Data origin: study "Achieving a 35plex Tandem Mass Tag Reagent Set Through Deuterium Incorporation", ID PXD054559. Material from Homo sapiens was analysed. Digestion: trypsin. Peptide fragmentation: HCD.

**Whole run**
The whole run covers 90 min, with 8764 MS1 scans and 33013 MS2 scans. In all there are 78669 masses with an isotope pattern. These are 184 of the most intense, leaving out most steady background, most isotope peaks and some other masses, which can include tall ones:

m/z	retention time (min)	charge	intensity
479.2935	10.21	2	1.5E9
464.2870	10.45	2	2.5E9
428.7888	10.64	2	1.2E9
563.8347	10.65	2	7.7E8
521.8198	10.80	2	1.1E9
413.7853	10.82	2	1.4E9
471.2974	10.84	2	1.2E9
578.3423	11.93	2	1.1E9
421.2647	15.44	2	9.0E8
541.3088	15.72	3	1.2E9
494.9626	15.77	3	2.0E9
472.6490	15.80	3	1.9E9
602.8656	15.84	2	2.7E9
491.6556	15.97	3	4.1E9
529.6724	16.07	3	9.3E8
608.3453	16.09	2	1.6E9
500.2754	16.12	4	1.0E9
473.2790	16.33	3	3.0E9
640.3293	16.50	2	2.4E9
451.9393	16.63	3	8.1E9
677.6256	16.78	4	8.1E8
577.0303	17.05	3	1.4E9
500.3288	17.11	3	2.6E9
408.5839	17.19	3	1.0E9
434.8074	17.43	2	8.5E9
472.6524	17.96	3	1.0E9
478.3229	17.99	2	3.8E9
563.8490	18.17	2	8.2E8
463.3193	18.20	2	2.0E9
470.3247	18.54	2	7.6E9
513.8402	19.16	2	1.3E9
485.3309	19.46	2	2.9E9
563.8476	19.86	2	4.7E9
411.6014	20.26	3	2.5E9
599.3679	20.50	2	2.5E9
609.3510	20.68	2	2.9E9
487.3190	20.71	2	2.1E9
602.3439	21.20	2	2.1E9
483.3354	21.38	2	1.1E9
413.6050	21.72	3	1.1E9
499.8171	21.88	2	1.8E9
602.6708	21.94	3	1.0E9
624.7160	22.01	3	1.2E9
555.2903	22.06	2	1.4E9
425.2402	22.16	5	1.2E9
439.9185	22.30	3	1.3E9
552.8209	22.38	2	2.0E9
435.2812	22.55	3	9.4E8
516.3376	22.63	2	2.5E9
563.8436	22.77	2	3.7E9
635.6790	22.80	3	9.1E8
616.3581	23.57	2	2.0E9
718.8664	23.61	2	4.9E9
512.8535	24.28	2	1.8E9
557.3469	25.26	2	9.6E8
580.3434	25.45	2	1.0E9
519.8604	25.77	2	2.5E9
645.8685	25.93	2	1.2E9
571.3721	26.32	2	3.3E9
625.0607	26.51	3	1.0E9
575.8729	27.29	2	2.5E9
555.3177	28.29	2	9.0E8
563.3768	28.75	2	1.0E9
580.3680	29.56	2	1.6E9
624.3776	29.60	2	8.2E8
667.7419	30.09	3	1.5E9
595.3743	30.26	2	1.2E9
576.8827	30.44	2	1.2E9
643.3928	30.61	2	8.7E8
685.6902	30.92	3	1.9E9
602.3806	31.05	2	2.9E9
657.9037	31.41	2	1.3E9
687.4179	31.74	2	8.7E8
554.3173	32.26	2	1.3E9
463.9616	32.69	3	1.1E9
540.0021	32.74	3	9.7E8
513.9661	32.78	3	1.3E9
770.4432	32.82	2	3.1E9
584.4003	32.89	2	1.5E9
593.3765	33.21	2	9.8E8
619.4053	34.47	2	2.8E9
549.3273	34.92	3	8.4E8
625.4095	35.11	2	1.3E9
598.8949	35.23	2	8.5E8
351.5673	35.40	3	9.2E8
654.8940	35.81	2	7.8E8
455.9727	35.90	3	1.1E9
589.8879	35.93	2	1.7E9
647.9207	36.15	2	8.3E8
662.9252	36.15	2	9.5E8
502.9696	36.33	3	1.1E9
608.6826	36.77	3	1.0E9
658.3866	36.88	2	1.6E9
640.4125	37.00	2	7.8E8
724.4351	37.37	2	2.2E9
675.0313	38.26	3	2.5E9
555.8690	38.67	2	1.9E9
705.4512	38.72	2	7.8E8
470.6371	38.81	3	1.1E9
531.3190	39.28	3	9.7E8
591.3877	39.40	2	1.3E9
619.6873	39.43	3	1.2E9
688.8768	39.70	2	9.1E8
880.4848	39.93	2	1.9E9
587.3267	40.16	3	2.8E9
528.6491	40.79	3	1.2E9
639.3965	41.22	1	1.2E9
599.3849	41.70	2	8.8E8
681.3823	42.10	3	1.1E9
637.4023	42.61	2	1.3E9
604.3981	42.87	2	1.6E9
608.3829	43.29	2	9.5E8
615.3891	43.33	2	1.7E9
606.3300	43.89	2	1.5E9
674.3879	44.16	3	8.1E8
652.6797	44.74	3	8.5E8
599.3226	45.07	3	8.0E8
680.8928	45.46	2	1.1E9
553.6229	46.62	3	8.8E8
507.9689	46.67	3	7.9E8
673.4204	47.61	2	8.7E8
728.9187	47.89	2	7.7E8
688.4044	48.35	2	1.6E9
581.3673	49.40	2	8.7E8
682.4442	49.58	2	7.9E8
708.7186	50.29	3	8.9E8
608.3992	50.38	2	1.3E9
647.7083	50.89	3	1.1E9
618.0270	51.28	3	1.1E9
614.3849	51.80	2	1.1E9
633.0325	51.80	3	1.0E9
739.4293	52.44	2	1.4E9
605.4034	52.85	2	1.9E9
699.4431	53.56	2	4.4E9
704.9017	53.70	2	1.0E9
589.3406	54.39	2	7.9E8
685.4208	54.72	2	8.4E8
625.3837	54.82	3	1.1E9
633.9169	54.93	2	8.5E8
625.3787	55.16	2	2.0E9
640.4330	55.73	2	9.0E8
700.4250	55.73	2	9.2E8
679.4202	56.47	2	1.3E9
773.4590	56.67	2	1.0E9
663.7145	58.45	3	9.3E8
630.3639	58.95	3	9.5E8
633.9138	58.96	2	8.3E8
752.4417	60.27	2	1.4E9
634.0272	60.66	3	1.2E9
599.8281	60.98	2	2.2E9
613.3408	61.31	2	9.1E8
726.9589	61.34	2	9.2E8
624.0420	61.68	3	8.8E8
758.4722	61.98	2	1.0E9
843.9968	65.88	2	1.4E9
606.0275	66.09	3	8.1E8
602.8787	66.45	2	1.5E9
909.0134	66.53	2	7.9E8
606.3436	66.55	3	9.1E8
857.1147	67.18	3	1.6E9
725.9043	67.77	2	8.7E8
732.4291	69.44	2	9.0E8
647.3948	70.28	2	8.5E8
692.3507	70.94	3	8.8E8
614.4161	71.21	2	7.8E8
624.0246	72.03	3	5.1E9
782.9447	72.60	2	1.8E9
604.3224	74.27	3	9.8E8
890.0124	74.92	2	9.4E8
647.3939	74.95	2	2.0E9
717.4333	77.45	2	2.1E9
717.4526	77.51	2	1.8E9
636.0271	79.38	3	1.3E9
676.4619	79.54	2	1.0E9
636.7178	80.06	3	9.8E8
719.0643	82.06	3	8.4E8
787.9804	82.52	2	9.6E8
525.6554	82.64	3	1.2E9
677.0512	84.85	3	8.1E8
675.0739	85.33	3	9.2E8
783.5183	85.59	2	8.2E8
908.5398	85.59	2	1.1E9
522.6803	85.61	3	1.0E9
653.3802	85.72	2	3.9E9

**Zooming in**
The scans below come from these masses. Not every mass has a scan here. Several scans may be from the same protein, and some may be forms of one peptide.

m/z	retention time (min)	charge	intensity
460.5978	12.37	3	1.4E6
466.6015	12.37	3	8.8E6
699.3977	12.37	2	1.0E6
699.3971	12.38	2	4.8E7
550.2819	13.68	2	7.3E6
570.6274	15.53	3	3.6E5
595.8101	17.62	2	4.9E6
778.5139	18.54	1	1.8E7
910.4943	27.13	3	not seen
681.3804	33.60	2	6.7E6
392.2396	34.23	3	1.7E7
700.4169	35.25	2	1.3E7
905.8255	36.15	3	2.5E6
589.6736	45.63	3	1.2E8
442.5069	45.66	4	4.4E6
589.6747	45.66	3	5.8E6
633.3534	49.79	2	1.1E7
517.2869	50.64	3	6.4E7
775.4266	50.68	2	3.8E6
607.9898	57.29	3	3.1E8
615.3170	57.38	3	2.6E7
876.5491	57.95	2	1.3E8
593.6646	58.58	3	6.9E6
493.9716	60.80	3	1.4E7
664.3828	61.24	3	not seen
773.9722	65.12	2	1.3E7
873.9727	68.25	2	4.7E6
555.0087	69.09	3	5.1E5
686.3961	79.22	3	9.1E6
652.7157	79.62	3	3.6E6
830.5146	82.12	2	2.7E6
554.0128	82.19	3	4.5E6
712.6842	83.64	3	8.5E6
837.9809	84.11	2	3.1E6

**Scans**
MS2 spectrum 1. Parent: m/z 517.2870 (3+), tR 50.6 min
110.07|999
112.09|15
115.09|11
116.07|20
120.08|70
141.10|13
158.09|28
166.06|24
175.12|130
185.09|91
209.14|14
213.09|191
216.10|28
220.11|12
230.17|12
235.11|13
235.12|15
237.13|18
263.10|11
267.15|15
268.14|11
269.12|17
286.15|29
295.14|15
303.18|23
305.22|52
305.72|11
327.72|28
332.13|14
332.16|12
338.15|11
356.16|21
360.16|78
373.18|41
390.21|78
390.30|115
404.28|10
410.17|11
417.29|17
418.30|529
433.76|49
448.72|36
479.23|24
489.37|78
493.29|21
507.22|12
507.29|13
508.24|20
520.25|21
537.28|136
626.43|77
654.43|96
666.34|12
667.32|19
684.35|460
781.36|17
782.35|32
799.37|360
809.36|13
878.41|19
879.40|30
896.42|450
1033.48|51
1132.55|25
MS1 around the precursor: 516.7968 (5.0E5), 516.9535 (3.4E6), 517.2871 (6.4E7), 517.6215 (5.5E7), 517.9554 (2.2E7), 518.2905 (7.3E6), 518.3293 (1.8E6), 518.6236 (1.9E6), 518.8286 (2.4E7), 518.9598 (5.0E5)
Matched peaks: 175.12: y1, 303.18: y2, 390.21: y3, 537.28: y4, 684.35: y5, 799.37: y6, 896.42: y7, 448.72: y7++, 1033.48: y8, 1132.55: y9, 418.30: b1, 654.43: b3, 327.72: b3++, 433.76: b5++, 507.29: b6++, 158.09: y1-NH3, 286.15: y2-NH3, 373.18: y3-NH3, 520.25: y4-NH3, 666.34: y5-H2O, 667.32: y5-NH3, 781.36: y6-H2O, 782.35: y6-NH3, 878.41: y7-H2O, 879.40: y7-NH3, 508.24: y8-H2O++, 390.30: a1, 489.37: a2, 626.43: a3, 185.09: int. PD-CO, 209.14: int. VH-CO, 213.09: int. PD, 216.10: int. SQ, 235.11: int. FS, 235.12: int. HP, 237.13: int. VH, 263.10: int. DF, 267.15: int. FF-CO, 295.14: int. FF, 360.16: int. PDF, 410.17: int. DFF, 507.22: int. PDFF, 110.07: immonium H, 112.09: immonium R-NH3, 120.08: immonium F, 305.22: tag ion
First choice: [TMTpro]-LVHPDFFSQR
Reliability: 0.99
Not ruled out: none

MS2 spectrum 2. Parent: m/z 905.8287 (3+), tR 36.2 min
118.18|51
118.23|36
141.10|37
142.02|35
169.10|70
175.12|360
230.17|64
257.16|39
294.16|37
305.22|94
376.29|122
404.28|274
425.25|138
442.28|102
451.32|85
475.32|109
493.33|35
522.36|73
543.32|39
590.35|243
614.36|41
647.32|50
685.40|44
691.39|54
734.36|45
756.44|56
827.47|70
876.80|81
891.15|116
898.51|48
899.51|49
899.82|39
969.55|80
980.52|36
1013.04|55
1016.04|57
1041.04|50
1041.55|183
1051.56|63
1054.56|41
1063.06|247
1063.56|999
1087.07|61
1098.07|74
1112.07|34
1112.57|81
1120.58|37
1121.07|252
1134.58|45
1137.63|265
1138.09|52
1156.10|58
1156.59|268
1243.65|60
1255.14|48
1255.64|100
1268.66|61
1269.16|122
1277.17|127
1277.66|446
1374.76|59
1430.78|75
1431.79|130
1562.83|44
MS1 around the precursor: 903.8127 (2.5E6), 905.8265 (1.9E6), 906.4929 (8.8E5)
Matched peaks: 175.12: y1, 442.28: y4, 543.32: y5, 614.36: y6, 685.40: y7, 756.44: y8, 827.47: y9, 898.51: y10, 969.55: y11, 1137.63: y13, 1121.07: y23++, 1156.59: y24++, 404.28: b1, 475.32: b2, 980.52: b17++, 1016.04: b18++, 1051.56: b19++, 1087.07: b20++, 257.16: y2-NH3, 425.25: y4-NH3, 1112.07: y23-H2O++, 1112.57: y23-NH3++, 376.29: a1, 899.82: parent-H2O+++, 305.22: tag ion, 899.51: y10 13C
First choice: [TMTpro]-VANTSTQTM[Oxidation]GPR[Methyl]PAAAAAAATPAVR
Reliability: 0.45
Not ruled out: something unlisted (confidence 0.55)

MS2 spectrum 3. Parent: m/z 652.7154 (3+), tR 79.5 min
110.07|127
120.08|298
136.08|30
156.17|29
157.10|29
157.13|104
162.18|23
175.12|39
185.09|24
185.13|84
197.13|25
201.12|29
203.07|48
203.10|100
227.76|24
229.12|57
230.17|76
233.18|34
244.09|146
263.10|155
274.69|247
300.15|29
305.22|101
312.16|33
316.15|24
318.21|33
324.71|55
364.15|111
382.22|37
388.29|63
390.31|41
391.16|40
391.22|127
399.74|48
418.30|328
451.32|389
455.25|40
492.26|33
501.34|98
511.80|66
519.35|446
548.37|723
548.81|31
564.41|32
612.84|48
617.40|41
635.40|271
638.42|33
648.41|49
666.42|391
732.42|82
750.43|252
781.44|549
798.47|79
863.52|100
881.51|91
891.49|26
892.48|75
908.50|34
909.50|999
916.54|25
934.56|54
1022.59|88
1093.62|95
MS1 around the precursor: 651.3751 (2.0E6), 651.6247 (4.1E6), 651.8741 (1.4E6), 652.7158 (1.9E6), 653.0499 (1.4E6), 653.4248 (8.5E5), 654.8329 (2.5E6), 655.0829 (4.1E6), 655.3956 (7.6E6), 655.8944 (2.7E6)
Matched peaks: 451.32: y1, 548.37: y2, 274.69: y2++, 635.40: y3, 318.21: y3++, 750.43: y4, 863.52: y5, 934.56: y6, 418.30: b1, 519.35: b2, 666.42: b3, 781.44: b4, 909.50: b5, 1022.59: b6, 1093.62: b7, 617.40: y3-H2O, 732.42: y4-H2O, 916.54: y6-H2O, 501.34: b2-H2O, 648.41: b3-H2O, 891.49: b5-H2O, 892.48: b5-NH3, 390.31: a1, 638.42: a3, 881.51: a5, 157.10: int. SP-CO, 157.13: int. LA-CO, 185.09: int. SP, 185.13: int. LA, 201.12: int. LD-CO, 203.07: int. DS, 229.12: int. LD, 244.09: int. DQ, 263.10: int. FD, 300.15: int. ALD, 316.15: int. LDS, 364.15: int. TFD, 391.16: int. FDQ, 120.08: immonium F, 305.22: tag ion
First choice: [TMTpro]-LTFDQLALDSPK[TMTpro]
Reliability: 0.99
Not ruled out: none

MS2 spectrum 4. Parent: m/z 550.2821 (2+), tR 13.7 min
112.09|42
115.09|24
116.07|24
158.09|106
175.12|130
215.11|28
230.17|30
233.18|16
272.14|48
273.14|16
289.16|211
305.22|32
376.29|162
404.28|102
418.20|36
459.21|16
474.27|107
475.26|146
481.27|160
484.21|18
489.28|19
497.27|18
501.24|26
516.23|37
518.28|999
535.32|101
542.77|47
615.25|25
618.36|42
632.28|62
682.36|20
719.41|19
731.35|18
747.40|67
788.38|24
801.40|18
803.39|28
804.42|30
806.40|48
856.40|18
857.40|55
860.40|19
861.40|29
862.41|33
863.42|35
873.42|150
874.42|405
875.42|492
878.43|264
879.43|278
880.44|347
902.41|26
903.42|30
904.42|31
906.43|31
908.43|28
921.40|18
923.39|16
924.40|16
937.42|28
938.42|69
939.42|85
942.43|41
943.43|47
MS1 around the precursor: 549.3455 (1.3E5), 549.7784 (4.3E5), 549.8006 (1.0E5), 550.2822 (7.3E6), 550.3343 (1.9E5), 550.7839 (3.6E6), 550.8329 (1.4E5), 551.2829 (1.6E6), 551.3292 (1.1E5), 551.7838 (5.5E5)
Matched peaks: 175.12: y1, 289.16: y3, 418.20: y4, 404.28: b1, 535.32: b2, 682.36: b3, 158.09: y1-NH3, 215.11: y2-NH3, 272.14: y3-NH3, 501.24: y5-CH4SO, 632.28: y6-CH4SO, 618.36: b3-CH4SO, 747.40: b4-CH4SO, 804.42: b5-CH4SO, 376.29: a1, 518.28: parent-CH4SO++, 112.09: immonium R-NH3, 305.22: tag ion
First choice: [TMTpro]-VMM[Oxidation]EGGR
Reliability: 0.95
Not ruled out: none

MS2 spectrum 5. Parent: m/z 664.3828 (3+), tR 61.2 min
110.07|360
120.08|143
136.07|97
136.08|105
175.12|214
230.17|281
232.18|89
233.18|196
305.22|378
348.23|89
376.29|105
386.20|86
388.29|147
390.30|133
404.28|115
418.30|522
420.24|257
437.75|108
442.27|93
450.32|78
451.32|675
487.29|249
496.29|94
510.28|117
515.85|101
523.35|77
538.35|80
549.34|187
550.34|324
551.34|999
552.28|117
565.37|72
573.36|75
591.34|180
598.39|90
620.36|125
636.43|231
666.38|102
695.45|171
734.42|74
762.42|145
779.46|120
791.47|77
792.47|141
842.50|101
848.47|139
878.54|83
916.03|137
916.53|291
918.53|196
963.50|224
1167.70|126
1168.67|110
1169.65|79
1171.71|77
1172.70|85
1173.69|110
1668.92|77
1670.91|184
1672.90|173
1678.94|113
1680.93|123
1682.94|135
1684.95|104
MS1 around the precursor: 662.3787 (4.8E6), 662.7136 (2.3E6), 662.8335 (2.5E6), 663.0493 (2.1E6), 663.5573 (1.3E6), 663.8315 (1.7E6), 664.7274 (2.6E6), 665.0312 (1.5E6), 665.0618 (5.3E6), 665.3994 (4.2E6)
Matched peaks: 451.32: y1, 598.39: y2, 695.45: y3, 348.23: y3++, 552.28: b2, 762.42: b4, 734.42: a4, 120.08: immonium F, 305.22: tag ion
First choice: [TMTpro]-SC[Carbamidomethyl]PLPAPTPAPFK[TMTpro]
Reliability: 0.90
Not ruled out: none

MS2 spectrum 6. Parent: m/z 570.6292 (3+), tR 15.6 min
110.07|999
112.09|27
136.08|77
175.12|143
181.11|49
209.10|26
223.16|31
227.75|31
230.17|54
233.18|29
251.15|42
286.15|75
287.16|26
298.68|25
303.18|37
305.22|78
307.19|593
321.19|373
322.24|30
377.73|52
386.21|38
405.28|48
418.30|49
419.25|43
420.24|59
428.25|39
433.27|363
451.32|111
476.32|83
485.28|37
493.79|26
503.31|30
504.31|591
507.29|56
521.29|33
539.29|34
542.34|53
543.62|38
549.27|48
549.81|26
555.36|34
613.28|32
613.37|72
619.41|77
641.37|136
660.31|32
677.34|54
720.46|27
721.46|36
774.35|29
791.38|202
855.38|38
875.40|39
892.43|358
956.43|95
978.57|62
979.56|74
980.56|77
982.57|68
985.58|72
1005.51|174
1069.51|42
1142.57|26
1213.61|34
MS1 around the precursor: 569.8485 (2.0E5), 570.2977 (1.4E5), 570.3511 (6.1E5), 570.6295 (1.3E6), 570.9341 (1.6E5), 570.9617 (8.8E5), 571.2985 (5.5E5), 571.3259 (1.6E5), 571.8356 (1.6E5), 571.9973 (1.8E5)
Matched peaks: 175.12: y1, 303.18: y2, 613.28: y4, 855.38: y6, 956.43: y7, 1069.51: y8, 433.27: b1, 504.31: b2, 641.37: b3, 321.19: b3++, 377.73: b4++, 428.25: b5++, 485.28: b6++, 286.15: y2-NH3, 386.21: y3-CH4SO, 677.34: y5-CH4SO, 791.38: y6-CH4SO, 892.43: y7-CH4SO, 1005.51: y8-CH4SO, 1142.57: y9-CH4SO, 1213.61: y10-CH4SO, 419.25: b5-H2O++, 405.28: a1, 476.32: a2, 613.37: a3, 181.11: int. AH-CO, 209.10: int. AH, 223.16: int. HL-CO, 251.15: int. HL, 110.07: immonium H, 112.09: immonium R-NH3, 136.08: immonium Y, 305.22: tag ion
First choice: [TMTpro]-QAHLTNQYM[Oxidation]QR
Reliability: 0.99
Not ruled out: none

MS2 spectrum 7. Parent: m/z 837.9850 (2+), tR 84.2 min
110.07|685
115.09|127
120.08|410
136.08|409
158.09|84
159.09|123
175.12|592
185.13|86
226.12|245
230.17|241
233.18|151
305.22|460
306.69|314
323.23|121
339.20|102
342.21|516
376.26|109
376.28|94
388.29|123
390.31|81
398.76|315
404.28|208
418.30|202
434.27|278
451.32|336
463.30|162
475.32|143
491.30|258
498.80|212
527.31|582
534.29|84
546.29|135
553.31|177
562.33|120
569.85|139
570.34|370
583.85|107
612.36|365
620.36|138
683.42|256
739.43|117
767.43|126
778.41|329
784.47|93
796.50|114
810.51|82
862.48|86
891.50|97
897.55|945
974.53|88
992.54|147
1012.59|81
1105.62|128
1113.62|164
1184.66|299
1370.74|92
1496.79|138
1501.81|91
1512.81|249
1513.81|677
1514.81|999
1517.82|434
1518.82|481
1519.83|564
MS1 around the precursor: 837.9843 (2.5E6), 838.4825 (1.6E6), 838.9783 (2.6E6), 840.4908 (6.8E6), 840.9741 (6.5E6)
Matched peaks: 175.12: y1, 570.34: y5, 683.42: y6, 342.21: y6++, 784.47: y7, 897.55: y8, 1012.59: y9, 1113.62: y10, 1184.66: y11, 491.30: b1, 562.33: b2, 778.41: b4, 891.50: b5, 992.54: b6, 1105.62: b7, 158.09: y1-NH3, 553.31: y5-NH3, 974.53: b6-H2O, 463.30: a1, 339.20: int. LPQ, 159.09: immonium W, 305.22: tag ion
First choice: [TMTpro]-WATDLTLPQLGR
Reliability: 0.90
Not ruled out: none

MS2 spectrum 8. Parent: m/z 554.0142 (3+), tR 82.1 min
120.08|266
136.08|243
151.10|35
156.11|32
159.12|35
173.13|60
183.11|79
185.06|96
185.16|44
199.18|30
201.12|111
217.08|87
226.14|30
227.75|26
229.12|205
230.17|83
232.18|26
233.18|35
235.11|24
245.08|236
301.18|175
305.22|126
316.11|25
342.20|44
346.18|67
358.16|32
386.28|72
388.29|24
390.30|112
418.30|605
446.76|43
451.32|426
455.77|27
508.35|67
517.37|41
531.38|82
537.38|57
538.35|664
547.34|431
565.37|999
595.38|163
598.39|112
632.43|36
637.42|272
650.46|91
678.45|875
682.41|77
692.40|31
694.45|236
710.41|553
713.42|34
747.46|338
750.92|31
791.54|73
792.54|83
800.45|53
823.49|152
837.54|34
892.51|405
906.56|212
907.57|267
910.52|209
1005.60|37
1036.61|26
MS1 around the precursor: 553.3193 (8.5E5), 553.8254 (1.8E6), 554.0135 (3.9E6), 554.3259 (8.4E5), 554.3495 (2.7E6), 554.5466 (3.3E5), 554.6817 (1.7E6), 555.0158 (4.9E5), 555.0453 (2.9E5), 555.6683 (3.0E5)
Matched peaks: 451.32: y1, 538.35: y2, 637.42: y3, 837.54: y5, 418.30: b1, 547.34: b2, 710.41: b3, 823.49: b4, 910.52: b5, 692.40: b3-H2O, 892.51: b5-H2O, 1005.60: b6-H2O, 390.30: a1, 682.41: a3, 173.13: int. LS-CO, 183.11: int. LS-H2O, 201.12: int. LS, 136.08: immonium Y, 305.22: tag ion
First choice: [TMTpro]-LEYLSLVSK[TMTpro]
Reliability: 0.99
Not ruled out: none

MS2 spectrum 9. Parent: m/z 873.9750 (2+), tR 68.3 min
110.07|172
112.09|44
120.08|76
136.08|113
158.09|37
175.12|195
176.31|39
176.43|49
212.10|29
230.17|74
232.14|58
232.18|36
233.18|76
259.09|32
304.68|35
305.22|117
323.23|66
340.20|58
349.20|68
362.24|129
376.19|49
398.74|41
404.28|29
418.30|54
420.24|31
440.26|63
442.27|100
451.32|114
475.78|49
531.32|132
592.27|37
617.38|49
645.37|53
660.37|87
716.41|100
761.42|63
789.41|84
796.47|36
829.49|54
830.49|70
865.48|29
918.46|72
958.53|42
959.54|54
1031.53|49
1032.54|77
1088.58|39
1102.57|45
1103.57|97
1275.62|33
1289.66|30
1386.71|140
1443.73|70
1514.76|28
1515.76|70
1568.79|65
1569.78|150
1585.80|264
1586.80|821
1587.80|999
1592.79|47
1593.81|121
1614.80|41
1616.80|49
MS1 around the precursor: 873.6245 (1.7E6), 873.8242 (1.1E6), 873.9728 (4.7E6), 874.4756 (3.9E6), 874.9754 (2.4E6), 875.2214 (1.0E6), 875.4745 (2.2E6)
Matched peaks: 175.12: y1, 232.14: y2, 531.32: y5, 660.37: y6, 789.41: y7, 918.46: y8, 1031.53: y9, 1102.57: y10, 362.24: b1, 645.37: b3, 716.41: b4, 829.49: b5, 958.53: b6, 158.09: y1-NH3, 617.38: a3, 112.09: immonium R-NH3, 305.22: tag ion
First choice: [TMTpro]-GPWALEEESLVGR
Reliability: 0.99
Not ruled out: none

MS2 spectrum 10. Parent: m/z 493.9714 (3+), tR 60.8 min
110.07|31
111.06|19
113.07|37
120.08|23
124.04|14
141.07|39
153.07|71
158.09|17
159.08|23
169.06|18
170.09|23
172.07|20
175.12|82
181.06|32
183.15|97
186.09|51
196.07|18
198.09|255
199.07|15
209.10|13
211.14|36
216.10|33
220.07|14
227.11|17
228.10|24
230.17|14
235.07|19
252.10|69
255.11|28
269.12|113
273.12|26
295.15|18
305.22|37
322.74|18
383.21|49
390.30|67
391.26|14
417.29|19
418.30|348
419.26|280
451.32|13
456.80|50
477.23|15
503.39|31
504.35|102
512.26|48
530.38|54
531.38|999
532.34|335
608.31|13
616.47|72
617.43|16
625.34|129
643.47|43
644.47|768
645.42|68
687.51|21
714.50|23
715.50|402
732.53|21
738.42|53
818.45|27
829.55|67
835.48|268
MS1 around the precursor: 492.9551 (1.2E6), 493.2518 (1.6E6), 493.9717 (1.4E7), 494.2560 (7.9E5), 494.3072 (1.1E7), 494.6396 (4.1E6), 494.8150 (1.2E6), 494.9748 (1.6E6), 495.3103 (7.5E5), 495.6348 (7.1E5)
Matched peaks: 175.12: y1, 383.21: y3, 512.26: y4, 625.34: y5, 738.42: y6, 835.48: y7, 419.26: b1, 532.34: b2, 645.42: b3, 158.09: y1-NH3, 295.15: y2-NH3, 608.31: y5-NH3, 818.45: y7-NH3, 391.26: a1, 504.35: a2, 617.43: a3, 110.07: immonium H, 305.22: tag ion
First choice: [TMTpro]-NLIPILEAHR
Reliability: 0.99
Not ruled out: none

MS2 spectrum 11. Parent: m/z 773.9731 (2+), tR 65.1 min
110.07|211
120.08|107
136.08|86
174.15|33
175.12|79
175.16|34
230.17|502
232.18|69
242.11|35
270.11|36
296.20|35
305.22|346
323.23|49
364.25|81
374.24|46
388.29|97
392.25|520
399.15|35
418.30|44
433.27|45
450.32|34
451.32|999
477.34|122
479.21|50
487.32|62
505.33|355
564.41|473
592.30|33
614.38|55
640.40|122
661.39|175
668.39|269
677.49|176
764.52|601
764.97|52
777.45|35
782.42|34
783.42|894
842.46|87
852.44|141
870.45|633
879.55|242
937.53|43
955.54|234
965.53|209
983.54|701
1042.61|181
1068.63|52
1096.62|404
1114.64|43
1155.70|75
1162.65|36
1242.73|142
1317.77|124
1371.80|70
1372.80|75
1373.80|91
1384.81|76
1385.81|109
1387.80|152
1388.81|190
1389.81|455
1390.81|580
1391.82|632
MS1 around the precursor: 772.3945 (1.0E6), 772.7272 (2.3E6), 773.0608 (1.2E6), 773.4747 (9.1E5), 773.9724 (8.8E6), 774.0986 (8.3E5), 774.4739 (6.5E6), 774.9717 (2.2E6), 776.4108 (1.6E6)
Matched peaks: 451.32: y1, 564.41: y2, 677.49: y3, 764.52: y4, 879.55: y5, 1042.61: y6, 1155.70: y7, 392.25: b1, 505.33: b2, 668.39: b3, 783.42: b4, 870.45: b5, 983.54: b6, 1096.62: b7, 487.32: b2-H2O, 852.44: b5-H2O, 965.53: b6-H2O, 364.25: a1, 477.34: a2, 640.40: a3, 842.46: a5, 955.54: a6, 1068.63: a7, 764.97: parent-H2O++, 479.21: int. LYDS, 136.08: immonium Y, 305.22: tag ion
First choice: [TMTpro]-SLYDSLIK[TMTpro]
Reliability: 0.99
Not ruled out: none

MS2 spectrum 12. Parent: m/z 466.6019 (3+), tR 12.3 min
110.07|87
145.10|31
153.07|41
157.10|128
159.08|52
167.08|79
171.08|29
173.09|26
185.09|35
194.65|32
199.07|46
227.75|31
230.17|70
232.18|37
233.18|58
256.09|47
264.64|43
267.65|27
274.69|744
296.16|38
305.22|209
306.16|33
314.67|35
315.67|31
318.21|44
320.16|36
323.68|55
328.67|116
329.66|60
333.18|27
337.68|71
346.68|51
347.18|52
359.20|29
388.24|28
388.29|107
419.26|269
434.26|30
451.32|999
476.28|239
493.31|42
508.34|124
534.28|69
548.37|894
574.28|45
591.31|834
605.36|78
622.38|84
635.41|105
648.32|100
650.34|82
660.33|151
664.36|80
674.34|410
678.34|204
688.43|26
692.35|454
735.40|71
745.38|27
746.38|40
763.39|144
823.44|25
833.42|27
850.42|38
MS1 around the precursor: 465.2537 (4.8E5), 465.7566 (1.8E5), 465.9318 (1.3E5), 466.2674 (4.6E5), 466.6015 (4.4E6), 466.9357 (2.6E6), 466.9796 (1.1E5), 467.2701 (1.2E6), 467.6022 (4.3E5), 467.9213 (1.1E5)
Matched peaks: 451.32: y1, 548.37: y2, 274.69: y2++, 635.41: y3, 318.21: y3++, 419.26: b1, 476.28: b2, 591.31: b3, 692.35: b4, 763.39: b5, 850.42: b6, 688.43: y4-H2O, 574.28: b3-NH3, 674.34: b4-H2O, 745.38: b5-H2O, 664.36: a4, 735.40: a5, 145.10: int. TA-CO, 157.10: int. SP-CO, 159.08: int. AS, 167.08: int. SP-H2O, 173.09: int. TA, 185.09: int. SP, 305.22: tag ion
First choice: [TMTpro]-NGDTASPK[TMTpro]
Reliability: 0.99
Not ruled out: none

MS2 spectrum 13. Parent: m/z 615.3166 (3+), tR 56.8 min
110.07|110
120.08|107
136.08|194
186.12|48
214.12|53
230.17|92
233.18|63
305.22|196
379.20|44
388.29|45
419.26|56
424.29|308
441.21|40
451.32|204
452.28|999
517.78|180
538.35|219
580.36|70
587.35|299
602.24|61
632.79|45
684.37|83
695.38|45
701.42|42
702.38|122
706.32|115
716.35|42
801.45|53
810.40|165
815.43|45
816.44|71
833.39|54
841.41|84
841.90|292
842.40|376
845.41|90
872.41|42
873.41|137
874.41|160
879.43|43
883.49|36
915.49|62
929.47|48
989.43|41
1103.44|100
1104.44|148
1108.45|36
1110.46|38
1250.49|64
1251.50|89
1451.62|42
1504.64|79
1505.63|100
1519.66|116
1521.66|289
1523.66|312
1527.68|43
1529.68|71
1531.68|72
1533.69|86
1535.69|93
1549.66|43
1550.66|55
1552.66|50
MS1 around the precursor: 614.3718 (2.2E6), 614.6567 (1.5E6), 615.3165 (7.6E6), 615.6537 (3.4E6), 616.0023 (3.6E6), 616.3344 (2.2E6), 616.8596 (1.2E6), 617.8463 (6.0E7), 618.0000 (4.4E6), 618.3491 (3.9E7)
Matched peaks: no ion series assigned
First choice: unassigned

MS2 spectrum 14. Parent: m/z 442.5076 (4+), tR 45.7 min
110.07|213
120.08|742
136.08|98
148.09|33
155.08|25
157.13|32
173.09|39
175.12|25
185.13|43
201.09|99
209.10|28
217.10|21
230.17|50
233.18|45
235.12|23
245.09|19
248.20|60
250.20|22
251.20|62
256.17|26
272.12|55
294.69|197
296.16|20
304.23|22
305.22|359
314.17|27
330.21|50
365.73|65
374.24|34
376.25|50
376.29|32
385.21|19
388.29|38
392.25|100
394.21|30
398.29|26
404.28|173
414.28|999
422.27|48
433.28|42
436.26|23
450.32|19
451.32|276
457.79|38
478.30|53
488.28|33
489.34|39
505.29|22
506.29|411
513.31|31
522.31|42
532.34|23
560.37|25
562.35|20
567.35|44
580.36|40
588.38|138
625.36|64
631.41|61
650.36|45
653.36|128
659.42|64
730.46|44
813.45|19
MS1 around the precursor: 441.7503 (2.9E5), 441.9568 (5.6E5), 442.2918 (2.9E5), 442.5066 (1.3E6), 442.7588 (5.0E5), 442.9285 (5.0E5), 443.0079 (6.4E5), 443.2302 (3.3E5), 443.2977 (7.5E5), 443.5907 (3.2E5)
Matched peaks: 451.32: y1, 588.38: y2, 294.69: y2++, 659.42: y3, 330.21: y3++, 730.46: y4, 365.73: y4++, 422.27: y5++, 457.79: y6++, 522.31: y7++, 392.25: b1, 506.29: b2, 653.36: b3, 513.31: y7-H2O++, 488.28: b2-H2O, 478.30: a2, 625.36: a3, 157.13: int. AL-CO, 173.09: int. AE-CO, 185.13: int. AL, 201.09: int. AE, 209.10: int. AH, 256.17: int. ALA, 272.12: int. AEA, 296.16: int. EAL-H2O, 314.17: int. EAL, 385.21: int. AEAL, 110.07: immonium H, 120.08: immonium F, 305.22: tag ion
First choice: [TMTpro]-SNFAEALAAHK[TMTpro]
Reliability: 0.99
Not ruled out: none

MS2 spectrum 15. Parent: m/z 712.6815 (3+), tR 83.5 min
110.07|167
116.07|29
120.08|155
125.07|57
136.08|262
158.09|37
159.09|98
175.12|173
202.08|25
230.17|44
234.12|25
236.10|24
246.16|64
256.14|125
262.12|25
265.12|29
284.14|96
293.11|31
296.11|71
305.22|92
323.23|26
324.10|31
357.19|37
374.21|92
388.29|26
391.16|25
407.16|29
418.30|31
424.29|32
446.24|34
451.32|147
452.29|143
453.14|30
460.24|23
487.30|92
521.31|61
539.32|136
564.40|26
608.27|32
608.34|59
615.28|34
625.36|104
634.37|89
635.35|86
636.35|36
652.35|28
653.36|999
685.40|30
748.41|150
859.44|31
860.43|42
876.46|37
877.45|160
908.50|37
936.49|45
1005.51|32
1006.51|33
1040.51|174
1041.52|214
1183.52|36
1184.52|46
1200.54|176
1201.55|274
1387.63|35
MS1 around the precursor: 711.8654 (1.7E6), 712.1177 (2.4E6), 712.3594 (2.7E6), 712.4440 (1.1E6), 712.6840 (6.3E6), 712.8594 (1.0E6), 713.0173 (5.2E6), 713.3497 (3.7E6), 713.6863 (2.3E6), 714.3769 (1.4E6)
Matched peaks: 175.12: y1, 246.16: y2, 374.21: y3, 487.30: y4, 634.37: y5, 748.41: y6, 877.45: y7, 1040.51: y8, 1200.54: y9, 452.29: b1, 539.32: b2, 653.36: b3, 936.49: b5, 158.09: y1-NH3, 357.19: y3-NH3, 859.44: y7-H2O, 860.43: y7-NH3, 1183.52: y9-NH3, 521.31: b2-H2O, 424.29: a1, 625.36: a3, 908.50: a5, 202.08: int. SN, 234.12: int. NF-CO, 256.14: int. PW-CO, 262.12: int. NF, 265.12: int. YE-CO, 284.14: int. PW, 293.11: int. YE, 296.11: int. C[Carbamidomethyl]Y-CO, 324.10: int. C[Carbamidomethyl]Y, 391.16: int. ENF, 407.16: int. YEN, 453.14: int. C[Carbamidomethyl]YE, 120.08: immonium F, 136.08: immonium Y, 159.09: immonium W, 305.22: tag ion, 1041.52: y8 13C, 1184.52: y9-NH3 13C
First choice: [TMTpro]-FSNPWC[Carbamidomethyl]YENFIQAR
Reliability: 0.99
Not ruled out: none

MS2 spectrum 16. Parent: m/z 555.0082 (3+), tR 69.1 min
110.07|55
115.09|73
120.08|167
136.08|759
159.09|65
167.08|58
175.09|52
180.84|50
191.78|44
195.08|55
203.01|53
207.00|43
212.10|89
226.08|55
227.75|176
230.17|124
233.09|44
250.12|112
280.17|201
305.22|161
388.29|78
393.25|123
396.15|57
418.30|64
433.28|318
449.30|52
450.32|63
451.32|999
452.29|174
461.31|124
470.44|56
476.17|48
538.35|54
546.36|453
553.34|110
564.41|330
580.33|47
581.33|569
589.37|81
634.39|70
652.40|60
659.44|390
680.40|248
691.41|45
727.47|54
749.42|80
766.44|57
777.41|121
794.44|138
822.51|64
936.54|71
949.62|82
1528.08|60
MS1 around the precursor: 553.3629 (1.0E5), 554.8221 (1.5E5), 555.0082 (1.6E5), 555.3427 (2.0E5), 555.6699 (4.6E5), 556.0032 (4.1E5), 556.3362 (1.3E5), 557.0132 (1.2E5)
Matched peaks: 451.32: y1, 564.41: y2, 727.47: y3, 433.28: b1, 546.36: b2, 659.44: b3, 822.51: b4, 136.08: immonium Y, 305.22: tag ion
First choice: [TMTpro]-QILYNYLK[TMTpro]
Reliability: 0.99
Not ruled out: none

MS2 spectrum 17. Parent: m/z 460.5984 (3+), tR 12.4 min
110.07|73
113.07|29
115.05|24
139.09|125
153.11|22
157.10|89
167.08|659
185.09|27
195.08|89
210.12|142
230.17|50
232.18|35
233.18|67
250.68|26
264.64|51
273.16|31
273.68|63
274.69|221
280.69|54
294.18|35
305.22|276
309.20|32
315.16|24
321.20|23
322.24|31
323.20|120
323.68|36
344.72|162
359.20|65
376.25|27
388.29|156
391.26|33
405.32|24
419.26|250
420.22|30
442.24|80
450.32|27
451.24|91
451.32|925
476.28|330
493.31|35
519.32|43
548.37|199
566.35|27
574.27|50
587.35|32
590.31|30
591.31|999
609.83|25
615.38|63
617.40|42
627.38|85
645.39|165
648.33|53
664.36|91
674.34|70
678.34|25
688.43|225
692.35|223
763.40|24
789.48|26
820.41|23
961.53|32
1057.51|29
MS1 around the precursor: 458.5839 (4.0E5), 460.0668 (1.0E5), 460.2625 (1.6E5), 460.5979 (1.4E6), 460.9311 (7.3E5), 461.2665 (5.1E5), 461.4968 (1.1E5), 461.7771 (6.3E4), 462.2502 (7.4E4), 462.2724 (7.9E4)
Relative to scan 12, this peptide measures about 18.01 Da lighter. The peaks in common include that scan's b1, b2, b3, b4, b5, y1, y2 and y2++. Moved by the same mass, divided by the ion's charge: that scan's y3 to 617.40, y3++ to 309.20.
Matched peaks: 451.32: y1, 548.37: y2, 274.69: y2++, 617.40: y3, 309.20: y3++, 688.43: y4, 344.72: y4++, 789.48: y5, 961.53: y7, 419.26: b1, 476.28: b2, 591.31: b3, 692.35: b4, 763.40: b5, 674.34: b4-H2O, 391.26: a1, 664.36: a4, 139.09: int. S[Dehydrated]P-CO, 167.08: int. S[Dehydrated]P, 305.22: tag ion
First choice: [TMTpro]-NGDTAS[Dehydrated]PK[TMTpro]
Reliability: 0.90
Not ruled out: none

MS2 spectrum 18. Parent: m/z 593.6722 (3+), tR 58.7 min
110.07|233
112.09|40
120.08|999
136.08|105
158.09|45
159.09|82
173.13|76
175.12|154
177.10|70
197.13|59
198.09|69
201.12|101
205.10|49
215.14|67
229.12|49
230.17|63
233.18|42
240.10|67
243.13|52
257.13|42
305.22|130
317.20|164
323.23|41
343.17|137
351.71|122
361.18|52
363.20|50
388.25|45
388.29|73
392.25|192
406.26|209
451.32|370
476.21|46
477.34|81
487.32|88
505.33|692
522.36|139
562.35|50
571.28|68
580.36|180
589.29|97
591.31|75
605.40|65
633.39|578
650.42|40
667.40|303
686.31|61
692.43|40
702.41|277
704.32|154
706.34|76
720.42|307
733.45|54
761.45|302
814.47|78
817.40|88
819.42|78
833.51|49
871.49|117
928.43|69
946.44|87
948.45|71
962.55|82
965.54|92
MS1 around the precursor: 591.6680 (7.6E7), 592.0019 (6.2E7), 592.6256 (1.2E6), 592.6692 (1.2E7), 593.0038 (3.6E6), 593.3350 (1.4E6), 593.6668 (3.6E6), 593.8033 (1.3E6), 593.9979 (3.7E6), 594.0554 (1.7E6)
Matched peaks: 451.32: y1, 580.36: y2, 667.40: y3, 814.47: y4, 871.49: y5, 392.25: b1, 505.33: b2, 633.39: b3, 761.45: b4, 965.54: b6, 562.35: y2-H2O, 487.32: b2-H2O, 477.34: a2, 605.40: a3, 733.45: a4, 177.10: int. FG-CO, 205.10: int. FG, 257.13: int. QQ, 120.08: immonium F, 305.22: tag ion
First choice: [TMTpro]-SLQQFGFSEK[TMTpro]
Reliability: 0.99
Not ruled out: none

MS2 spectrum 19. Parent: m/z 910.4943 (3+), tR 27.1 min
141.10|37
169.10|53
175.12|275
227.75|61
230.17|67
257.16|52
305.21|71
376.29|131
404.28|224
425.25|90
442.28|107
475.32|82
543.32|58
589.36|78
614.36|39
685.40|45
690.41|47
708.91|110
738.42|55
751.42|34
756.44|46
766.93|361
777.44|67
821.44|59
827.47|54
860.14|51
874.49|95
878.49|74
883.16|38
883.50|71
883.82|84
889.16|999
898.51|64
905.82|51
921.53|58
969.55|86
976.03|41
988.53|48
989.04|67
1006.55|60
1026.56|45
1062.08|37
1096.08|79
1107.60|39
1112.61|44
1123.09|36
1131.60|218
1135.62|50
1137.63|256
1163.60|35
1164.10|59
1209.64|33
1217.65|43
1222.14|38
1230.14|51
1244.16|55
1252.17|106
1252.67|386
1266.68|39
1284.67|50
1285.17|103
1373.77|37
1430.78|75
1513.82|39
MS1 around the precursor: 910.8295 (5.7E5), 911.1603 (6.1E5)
Matched peaks: 175.12: y1, 442.28: y4, 543.32: y5, 614.36: y6, 685.40: y7, 756.44: y8, 827.47: y9, 898.51: y10, 969.55: y11, 1137.63: y13, 738.42: y16++, 1163.60: y24++, 404.28: b1, 475.32: b2, 589.36: b3, 690.41: b4, 777.44: b5, 878.49: b6, 1006.55: b7, 1107.60: b8, 257.16: y2-NH3, 425.25: y4-NH3, 1131.60: y24-CH4SO++, 988.53: b7-H2O, 376.29: a1, 889.16: parent-CH4SO+++, 305.21: tag ion, 1164.10: y24++ 13C
First choice: [TMTpro]-VANTSTQTM[Oxidation]GPR[Dimethyl]PAAAAAAATPAVR
Reliability: 0.85
Not ruled out: something unlisted (confidence 0.15)

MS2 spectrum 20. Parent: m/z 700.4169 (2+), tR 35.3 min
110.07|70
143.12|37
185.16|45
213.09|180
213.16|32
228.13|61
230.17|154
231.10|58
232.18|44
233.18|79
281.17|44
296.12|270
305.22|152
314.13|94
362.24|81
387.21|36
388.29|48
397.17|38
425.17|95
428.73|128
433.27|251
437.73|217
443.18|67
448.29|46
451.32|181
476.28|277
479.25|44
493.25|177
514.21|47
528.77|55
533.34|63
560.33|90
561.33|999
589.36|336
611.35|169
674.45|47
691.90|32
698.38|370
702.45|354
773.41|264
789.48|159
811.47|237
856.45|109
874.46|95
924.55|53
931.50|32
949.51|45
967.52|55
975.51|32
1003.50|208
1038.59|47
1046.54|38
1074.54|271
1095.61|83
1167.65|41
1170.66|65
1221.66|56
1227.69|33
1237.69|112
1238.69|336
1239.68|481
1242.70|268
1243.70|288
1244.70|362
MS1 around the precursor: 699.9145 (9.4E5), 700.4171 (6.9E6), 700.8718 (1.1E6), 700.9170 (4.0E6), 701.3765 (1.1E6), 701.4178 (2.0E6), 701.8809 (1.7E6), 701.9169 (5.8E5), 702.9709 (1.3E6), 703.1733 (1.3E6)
Matched peaks: 451.32: y1, 611.35: y2, 698.38: y3, 811.47: y4, 924.55: y5, 1038.59: y6, 362.24: b1, 476.28: b2, 589.36: b3, 702.45: b4, 789.48: b5, 949.51: b6, 931.50: b6-H2O, 448.29: a2, 674.45: a4, 691.90: parent-NH3++, 305.22: tag ion
First choice: [TMTpro]-GNILSC[Carbamidomethyl]K[TMTpro]
Reliability: 0.99
Not ruled out: none

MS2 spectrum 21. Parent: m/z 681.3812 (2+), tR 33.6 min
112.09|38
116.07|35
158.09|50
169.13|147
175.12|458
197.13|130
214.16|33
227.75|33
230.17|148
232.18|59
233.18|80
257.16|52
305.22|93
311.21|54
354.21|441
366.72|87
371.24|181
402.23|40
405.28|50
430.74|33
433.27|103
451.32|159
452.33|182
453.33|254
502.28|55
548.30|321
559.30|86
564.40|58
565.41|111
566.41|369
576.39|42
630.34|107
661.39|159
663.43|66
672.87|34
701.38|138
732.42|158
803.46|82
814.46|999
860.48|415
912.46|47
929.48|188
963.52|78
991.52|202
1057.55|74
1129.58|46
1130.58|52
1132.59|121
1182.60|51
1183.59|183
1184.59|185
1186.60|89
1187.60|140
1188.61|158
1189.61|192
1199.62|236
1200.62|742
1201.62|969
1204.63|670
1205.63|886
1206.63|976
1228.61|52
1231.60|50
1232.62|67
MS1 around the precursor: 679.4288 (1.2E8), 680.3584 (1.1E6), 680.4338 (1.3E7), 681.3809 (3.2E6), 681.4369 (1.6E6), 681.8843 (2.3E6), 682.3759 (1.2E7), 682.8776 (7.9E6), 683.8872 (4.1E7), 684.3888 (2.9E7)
Matched peaks: 175.12: y1, 371.24: y3, 502.28: y4, 559.30: y5, 630.34: y6, 701.38: y7, 814.46: y8, 929.48: y9, 433.27: b1, 548.30: b2, 661.39: b3, 732.42: b4, 803.46: b5, 860.48: b6, 991.52: b7, 158.09: y1-NH3, 257.16: y2-NH3, 354.21: y3-NH3, 912.46: y9-NH3, 405.28: a1, 963.52: a7, 672.87: parent-NH3++, 112.09: immonium R-NH3, 305.22: tag ion
First choice: [TMTpro]-QDLAAGMPVR
Reliability: 0.99
Not ruled out: none

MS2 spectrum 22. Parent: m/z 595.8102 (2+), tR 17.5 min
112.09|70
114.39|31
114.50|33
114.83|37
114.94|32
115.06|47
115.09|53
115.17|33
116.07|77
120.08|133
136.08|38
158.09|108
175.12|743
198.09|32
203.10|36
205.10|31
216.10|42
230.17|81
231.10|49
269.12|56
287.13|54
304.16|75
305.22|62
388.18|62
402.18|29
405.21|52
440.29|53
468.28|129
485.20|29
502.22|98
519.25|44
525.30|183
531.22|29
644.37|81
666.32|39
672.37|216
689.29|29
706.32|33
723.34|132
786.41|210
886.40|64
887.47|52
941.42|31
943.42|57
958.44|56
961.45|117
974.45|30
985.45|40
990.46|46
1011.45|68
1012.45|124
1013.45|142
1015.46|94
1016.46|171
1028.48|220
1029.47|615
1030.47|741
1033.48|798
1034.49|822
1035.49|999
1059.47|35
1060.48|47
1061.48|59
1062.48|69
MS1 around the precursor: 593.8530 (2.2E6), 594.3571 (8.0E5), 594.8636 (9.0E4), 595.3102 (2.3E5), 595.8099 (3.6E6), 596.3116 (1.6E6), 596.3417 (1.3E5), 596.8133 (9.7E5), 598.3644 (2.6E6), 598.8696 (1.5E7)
Matched peaks: 175.12: y1, 304.16: y2, 405.21: y3, 519.25: y4, 666.32: y5, 723.34: y6, 468.28: b1, 525.30: b2, 672.37: b3, 786.41: b4, 887.47: b5, 158.09: y1-NH3, 287.13: y2-NH3, 388.18: y3-NH3, 502.22: y4-NH3, 706.32: y6-NH3, 440.29: a1, 644.37: a3, 112.09: immonium R-NH3, 120.08: immonium F, 136.08: immonium Y, 305.22: tag ion
First choice: [TMTpro]-YGFNTER
Reliability: 0.99
Not ruled out: none

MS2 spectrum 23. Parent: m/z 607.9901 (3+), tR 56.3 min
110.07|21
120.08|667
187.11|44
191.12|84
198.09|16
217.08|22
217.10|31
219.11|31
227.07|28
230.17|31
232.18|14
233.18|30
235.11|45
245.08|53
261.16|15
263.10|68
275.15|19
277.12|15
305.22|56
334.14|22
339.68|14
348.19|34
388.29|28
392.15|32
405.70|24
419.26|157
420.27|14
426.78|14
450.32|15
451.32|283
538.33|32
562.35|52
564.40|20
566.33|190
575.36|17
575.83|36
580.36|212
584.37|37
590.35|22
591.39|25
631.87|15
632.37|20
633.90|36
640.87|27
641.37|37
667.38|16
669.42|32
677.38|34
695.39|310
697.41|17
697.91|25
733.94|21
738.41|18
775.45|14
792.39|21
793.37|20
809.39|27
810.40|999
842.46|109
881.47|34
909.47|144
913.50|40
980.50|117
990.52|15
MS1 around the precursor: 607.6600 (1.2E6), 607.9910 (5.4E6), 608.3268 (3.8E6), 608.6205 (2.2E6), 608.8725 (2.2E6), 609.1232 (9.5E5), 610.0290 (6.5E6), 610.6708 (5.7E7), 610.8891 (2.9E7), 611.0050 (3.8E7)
Matched peaks: 451.32: y1, 580.36: y2, 695.39: y3, 842.46: y4, 913.50: y5, 419.26: b1, 566.33: b2, 810.40: b4, 909.47: b5, 980.50: b6, 562.35: y2-H2O, 677.38: y3-H2O, 792.39: b4-H2O, 793.37: b4-NH3, 538.33: a2, 667.38: a3, 881.47: a5, 191.12: int. AF-CO, 217.08: int. ED-CO, 219.11: int. AF, 227.07: int. ED-H2O, 235.11: int. FD-CO, 245.08: int. ED, 263.10: int. FD, 277.12: int. FE, 334.14: int. AFD, 392.15: int. FED, 120.08: immonium F, 305.22: tag ion
First choice: [TMTpro]-NFEDVAFDEK[TMTpro]
Reliability: 0.99
Not ruled out: none

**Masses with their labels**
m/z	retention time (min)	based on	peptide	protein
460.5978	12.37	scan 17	[TMTpro]-NGDTAS[Dehydrated]PK[TMTpro]	P4HB
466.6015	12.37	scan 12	[TMTpro]-NGDTASPK[TMTpro]	P4HB
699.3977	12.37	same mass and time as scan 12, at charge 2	[TMTpro]-NGDTASPK[TMTpro]	P4HB
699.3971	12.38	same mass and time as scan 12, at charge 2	[TMTpro]-NGDTASPK[TMTpro]	P4HB
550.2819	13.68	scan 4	[TMTpro]-VMM[Oxidation]EGGR	PABPC1 (or a close relative)
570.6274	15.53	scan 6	[TMTpro]-QAHLTNQYM[Oxidation]QR	PABPC1
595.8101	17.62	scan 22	[TMTpro]-YGFNTER	DHX57
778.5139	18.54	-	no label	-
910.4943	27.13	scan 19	[TMTpro]-VANTSTQTM[Oxidation]GPR[Dimethyl]PAAAAAAATPAVR	PABPC1
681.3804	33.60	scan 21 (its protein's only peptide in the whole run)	[TMTpro]-QDLAAGMPVR	ZYG11B (rests on one peptide)
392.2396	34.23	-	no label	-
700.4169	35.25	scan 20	[TMTpro]-GNILSC[Carbamidomethyl]K[TMTpro]	PABPC1 (or a close relative)
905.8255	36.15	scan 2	[TMTpro]-VANTSTQTM[Oxidation]GPR[Methyl]PAAAAAAATPAVR (only a guess)	PABPC1, if the peptide is right
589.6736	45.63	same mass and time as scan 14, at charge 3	[TMTpro]-SNFAEALAAHK[TMTpro]	P4HB
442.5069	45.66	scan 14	[TMTpro]-SNFAEALAAHK[TMTpro]	P4HB
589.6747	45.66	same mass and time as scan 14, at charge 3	[TMTpro]-SNFAEALAAHK[TMTpro]	P4HB
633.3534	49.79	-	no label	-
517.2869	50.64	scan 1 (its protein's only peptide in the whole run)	[TMTpro]-LVHPDFFSQR	HSCB (rests on one peptide)
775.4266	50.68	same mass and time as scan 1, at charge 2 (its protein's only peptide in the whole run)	[TMTpro]-LVHPDFFSQR	HSCB (rests on one peptide)
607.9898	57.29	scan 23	[TMTpro]-NFEDVAFDEK[TMTpro]	P4HB
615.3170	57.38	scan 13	no label	-
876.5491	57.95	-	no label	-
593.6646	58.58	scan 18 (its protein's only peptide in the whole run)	[TMTpro]-SLQQFGFSEK[TMTpro]	CLPTM1L (rests on one peptide)
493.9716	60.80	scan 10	[TMTpro]-NLIPILEAHR	DOCK6
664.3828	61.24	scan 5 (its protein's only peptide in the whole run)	[TMTpro]-SC[Carbamidomethyl]PLPAPTPAPFK[TMTpro]	VWA5B2 (rests on one peptide)
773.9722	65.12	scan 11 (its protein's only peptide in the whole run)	[TMTpro]-SLYDSLIK[TMTpro]	CCDC88A (rests on one peptide)
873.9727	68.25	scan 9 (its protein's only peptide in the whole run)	[TMTpro]-GPWALEEESLVGR	LAD1 (rests on one peptide)
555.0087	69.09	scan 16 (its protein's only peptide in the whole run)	[TMTpro]-QILYNYLK[TMTpro]	CGNL1 (rests on one peptide)
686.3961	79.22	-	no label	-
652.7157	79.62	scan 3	[TMTpro]-LTFDQLALDSPK[TMTpro]	RPL18
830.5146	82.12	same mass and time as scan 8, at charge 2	[TMTpro]-LEYLSLVSK[TMTpro]	DHX8
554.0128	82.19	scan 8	[TMTpro]-LEYLSLVSK[TMTpro]	DHX8
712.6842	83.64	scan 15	[TMTpro]-FSNPWC[Carbamidomethyl]YENFIQAR	DHX8
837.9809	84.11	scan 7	[TMTpro]-WATDLTLPQLGR	DOCK6

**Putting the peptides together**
- Scans 4, 6, 19 and 20: 4 peptides of Polyadenylate-binding protein 1 (PABPC1, P11940). These scans cover residues 123-129, 325-331, 375-385 and 482-506 of its 636 residues. 2 of the peptides could also come from a close relative. Scan 2 may belong here too.
- Scans 7 and 10: 2 peptides of Dedicator of cytokinesis protein 6 (DOCK6, Q96HP0). These scans cover residues 1272-1283 and 1709-1718 of its 2047 residues.
- Scans 8 and 15: 2 peptides of ATP-dependent RNA helicase DHX8 (DHX8, Q14562). These scans cover residues 25-33 and 1057-1070 of its 1220 residues.
- Scans 12, 14, 17 and 23: 3 peptides of Protein disulfide-isomerase (P4HB, P07237). These scans cover residues 32-42, 107-114 and 376-385 of its 508 residues.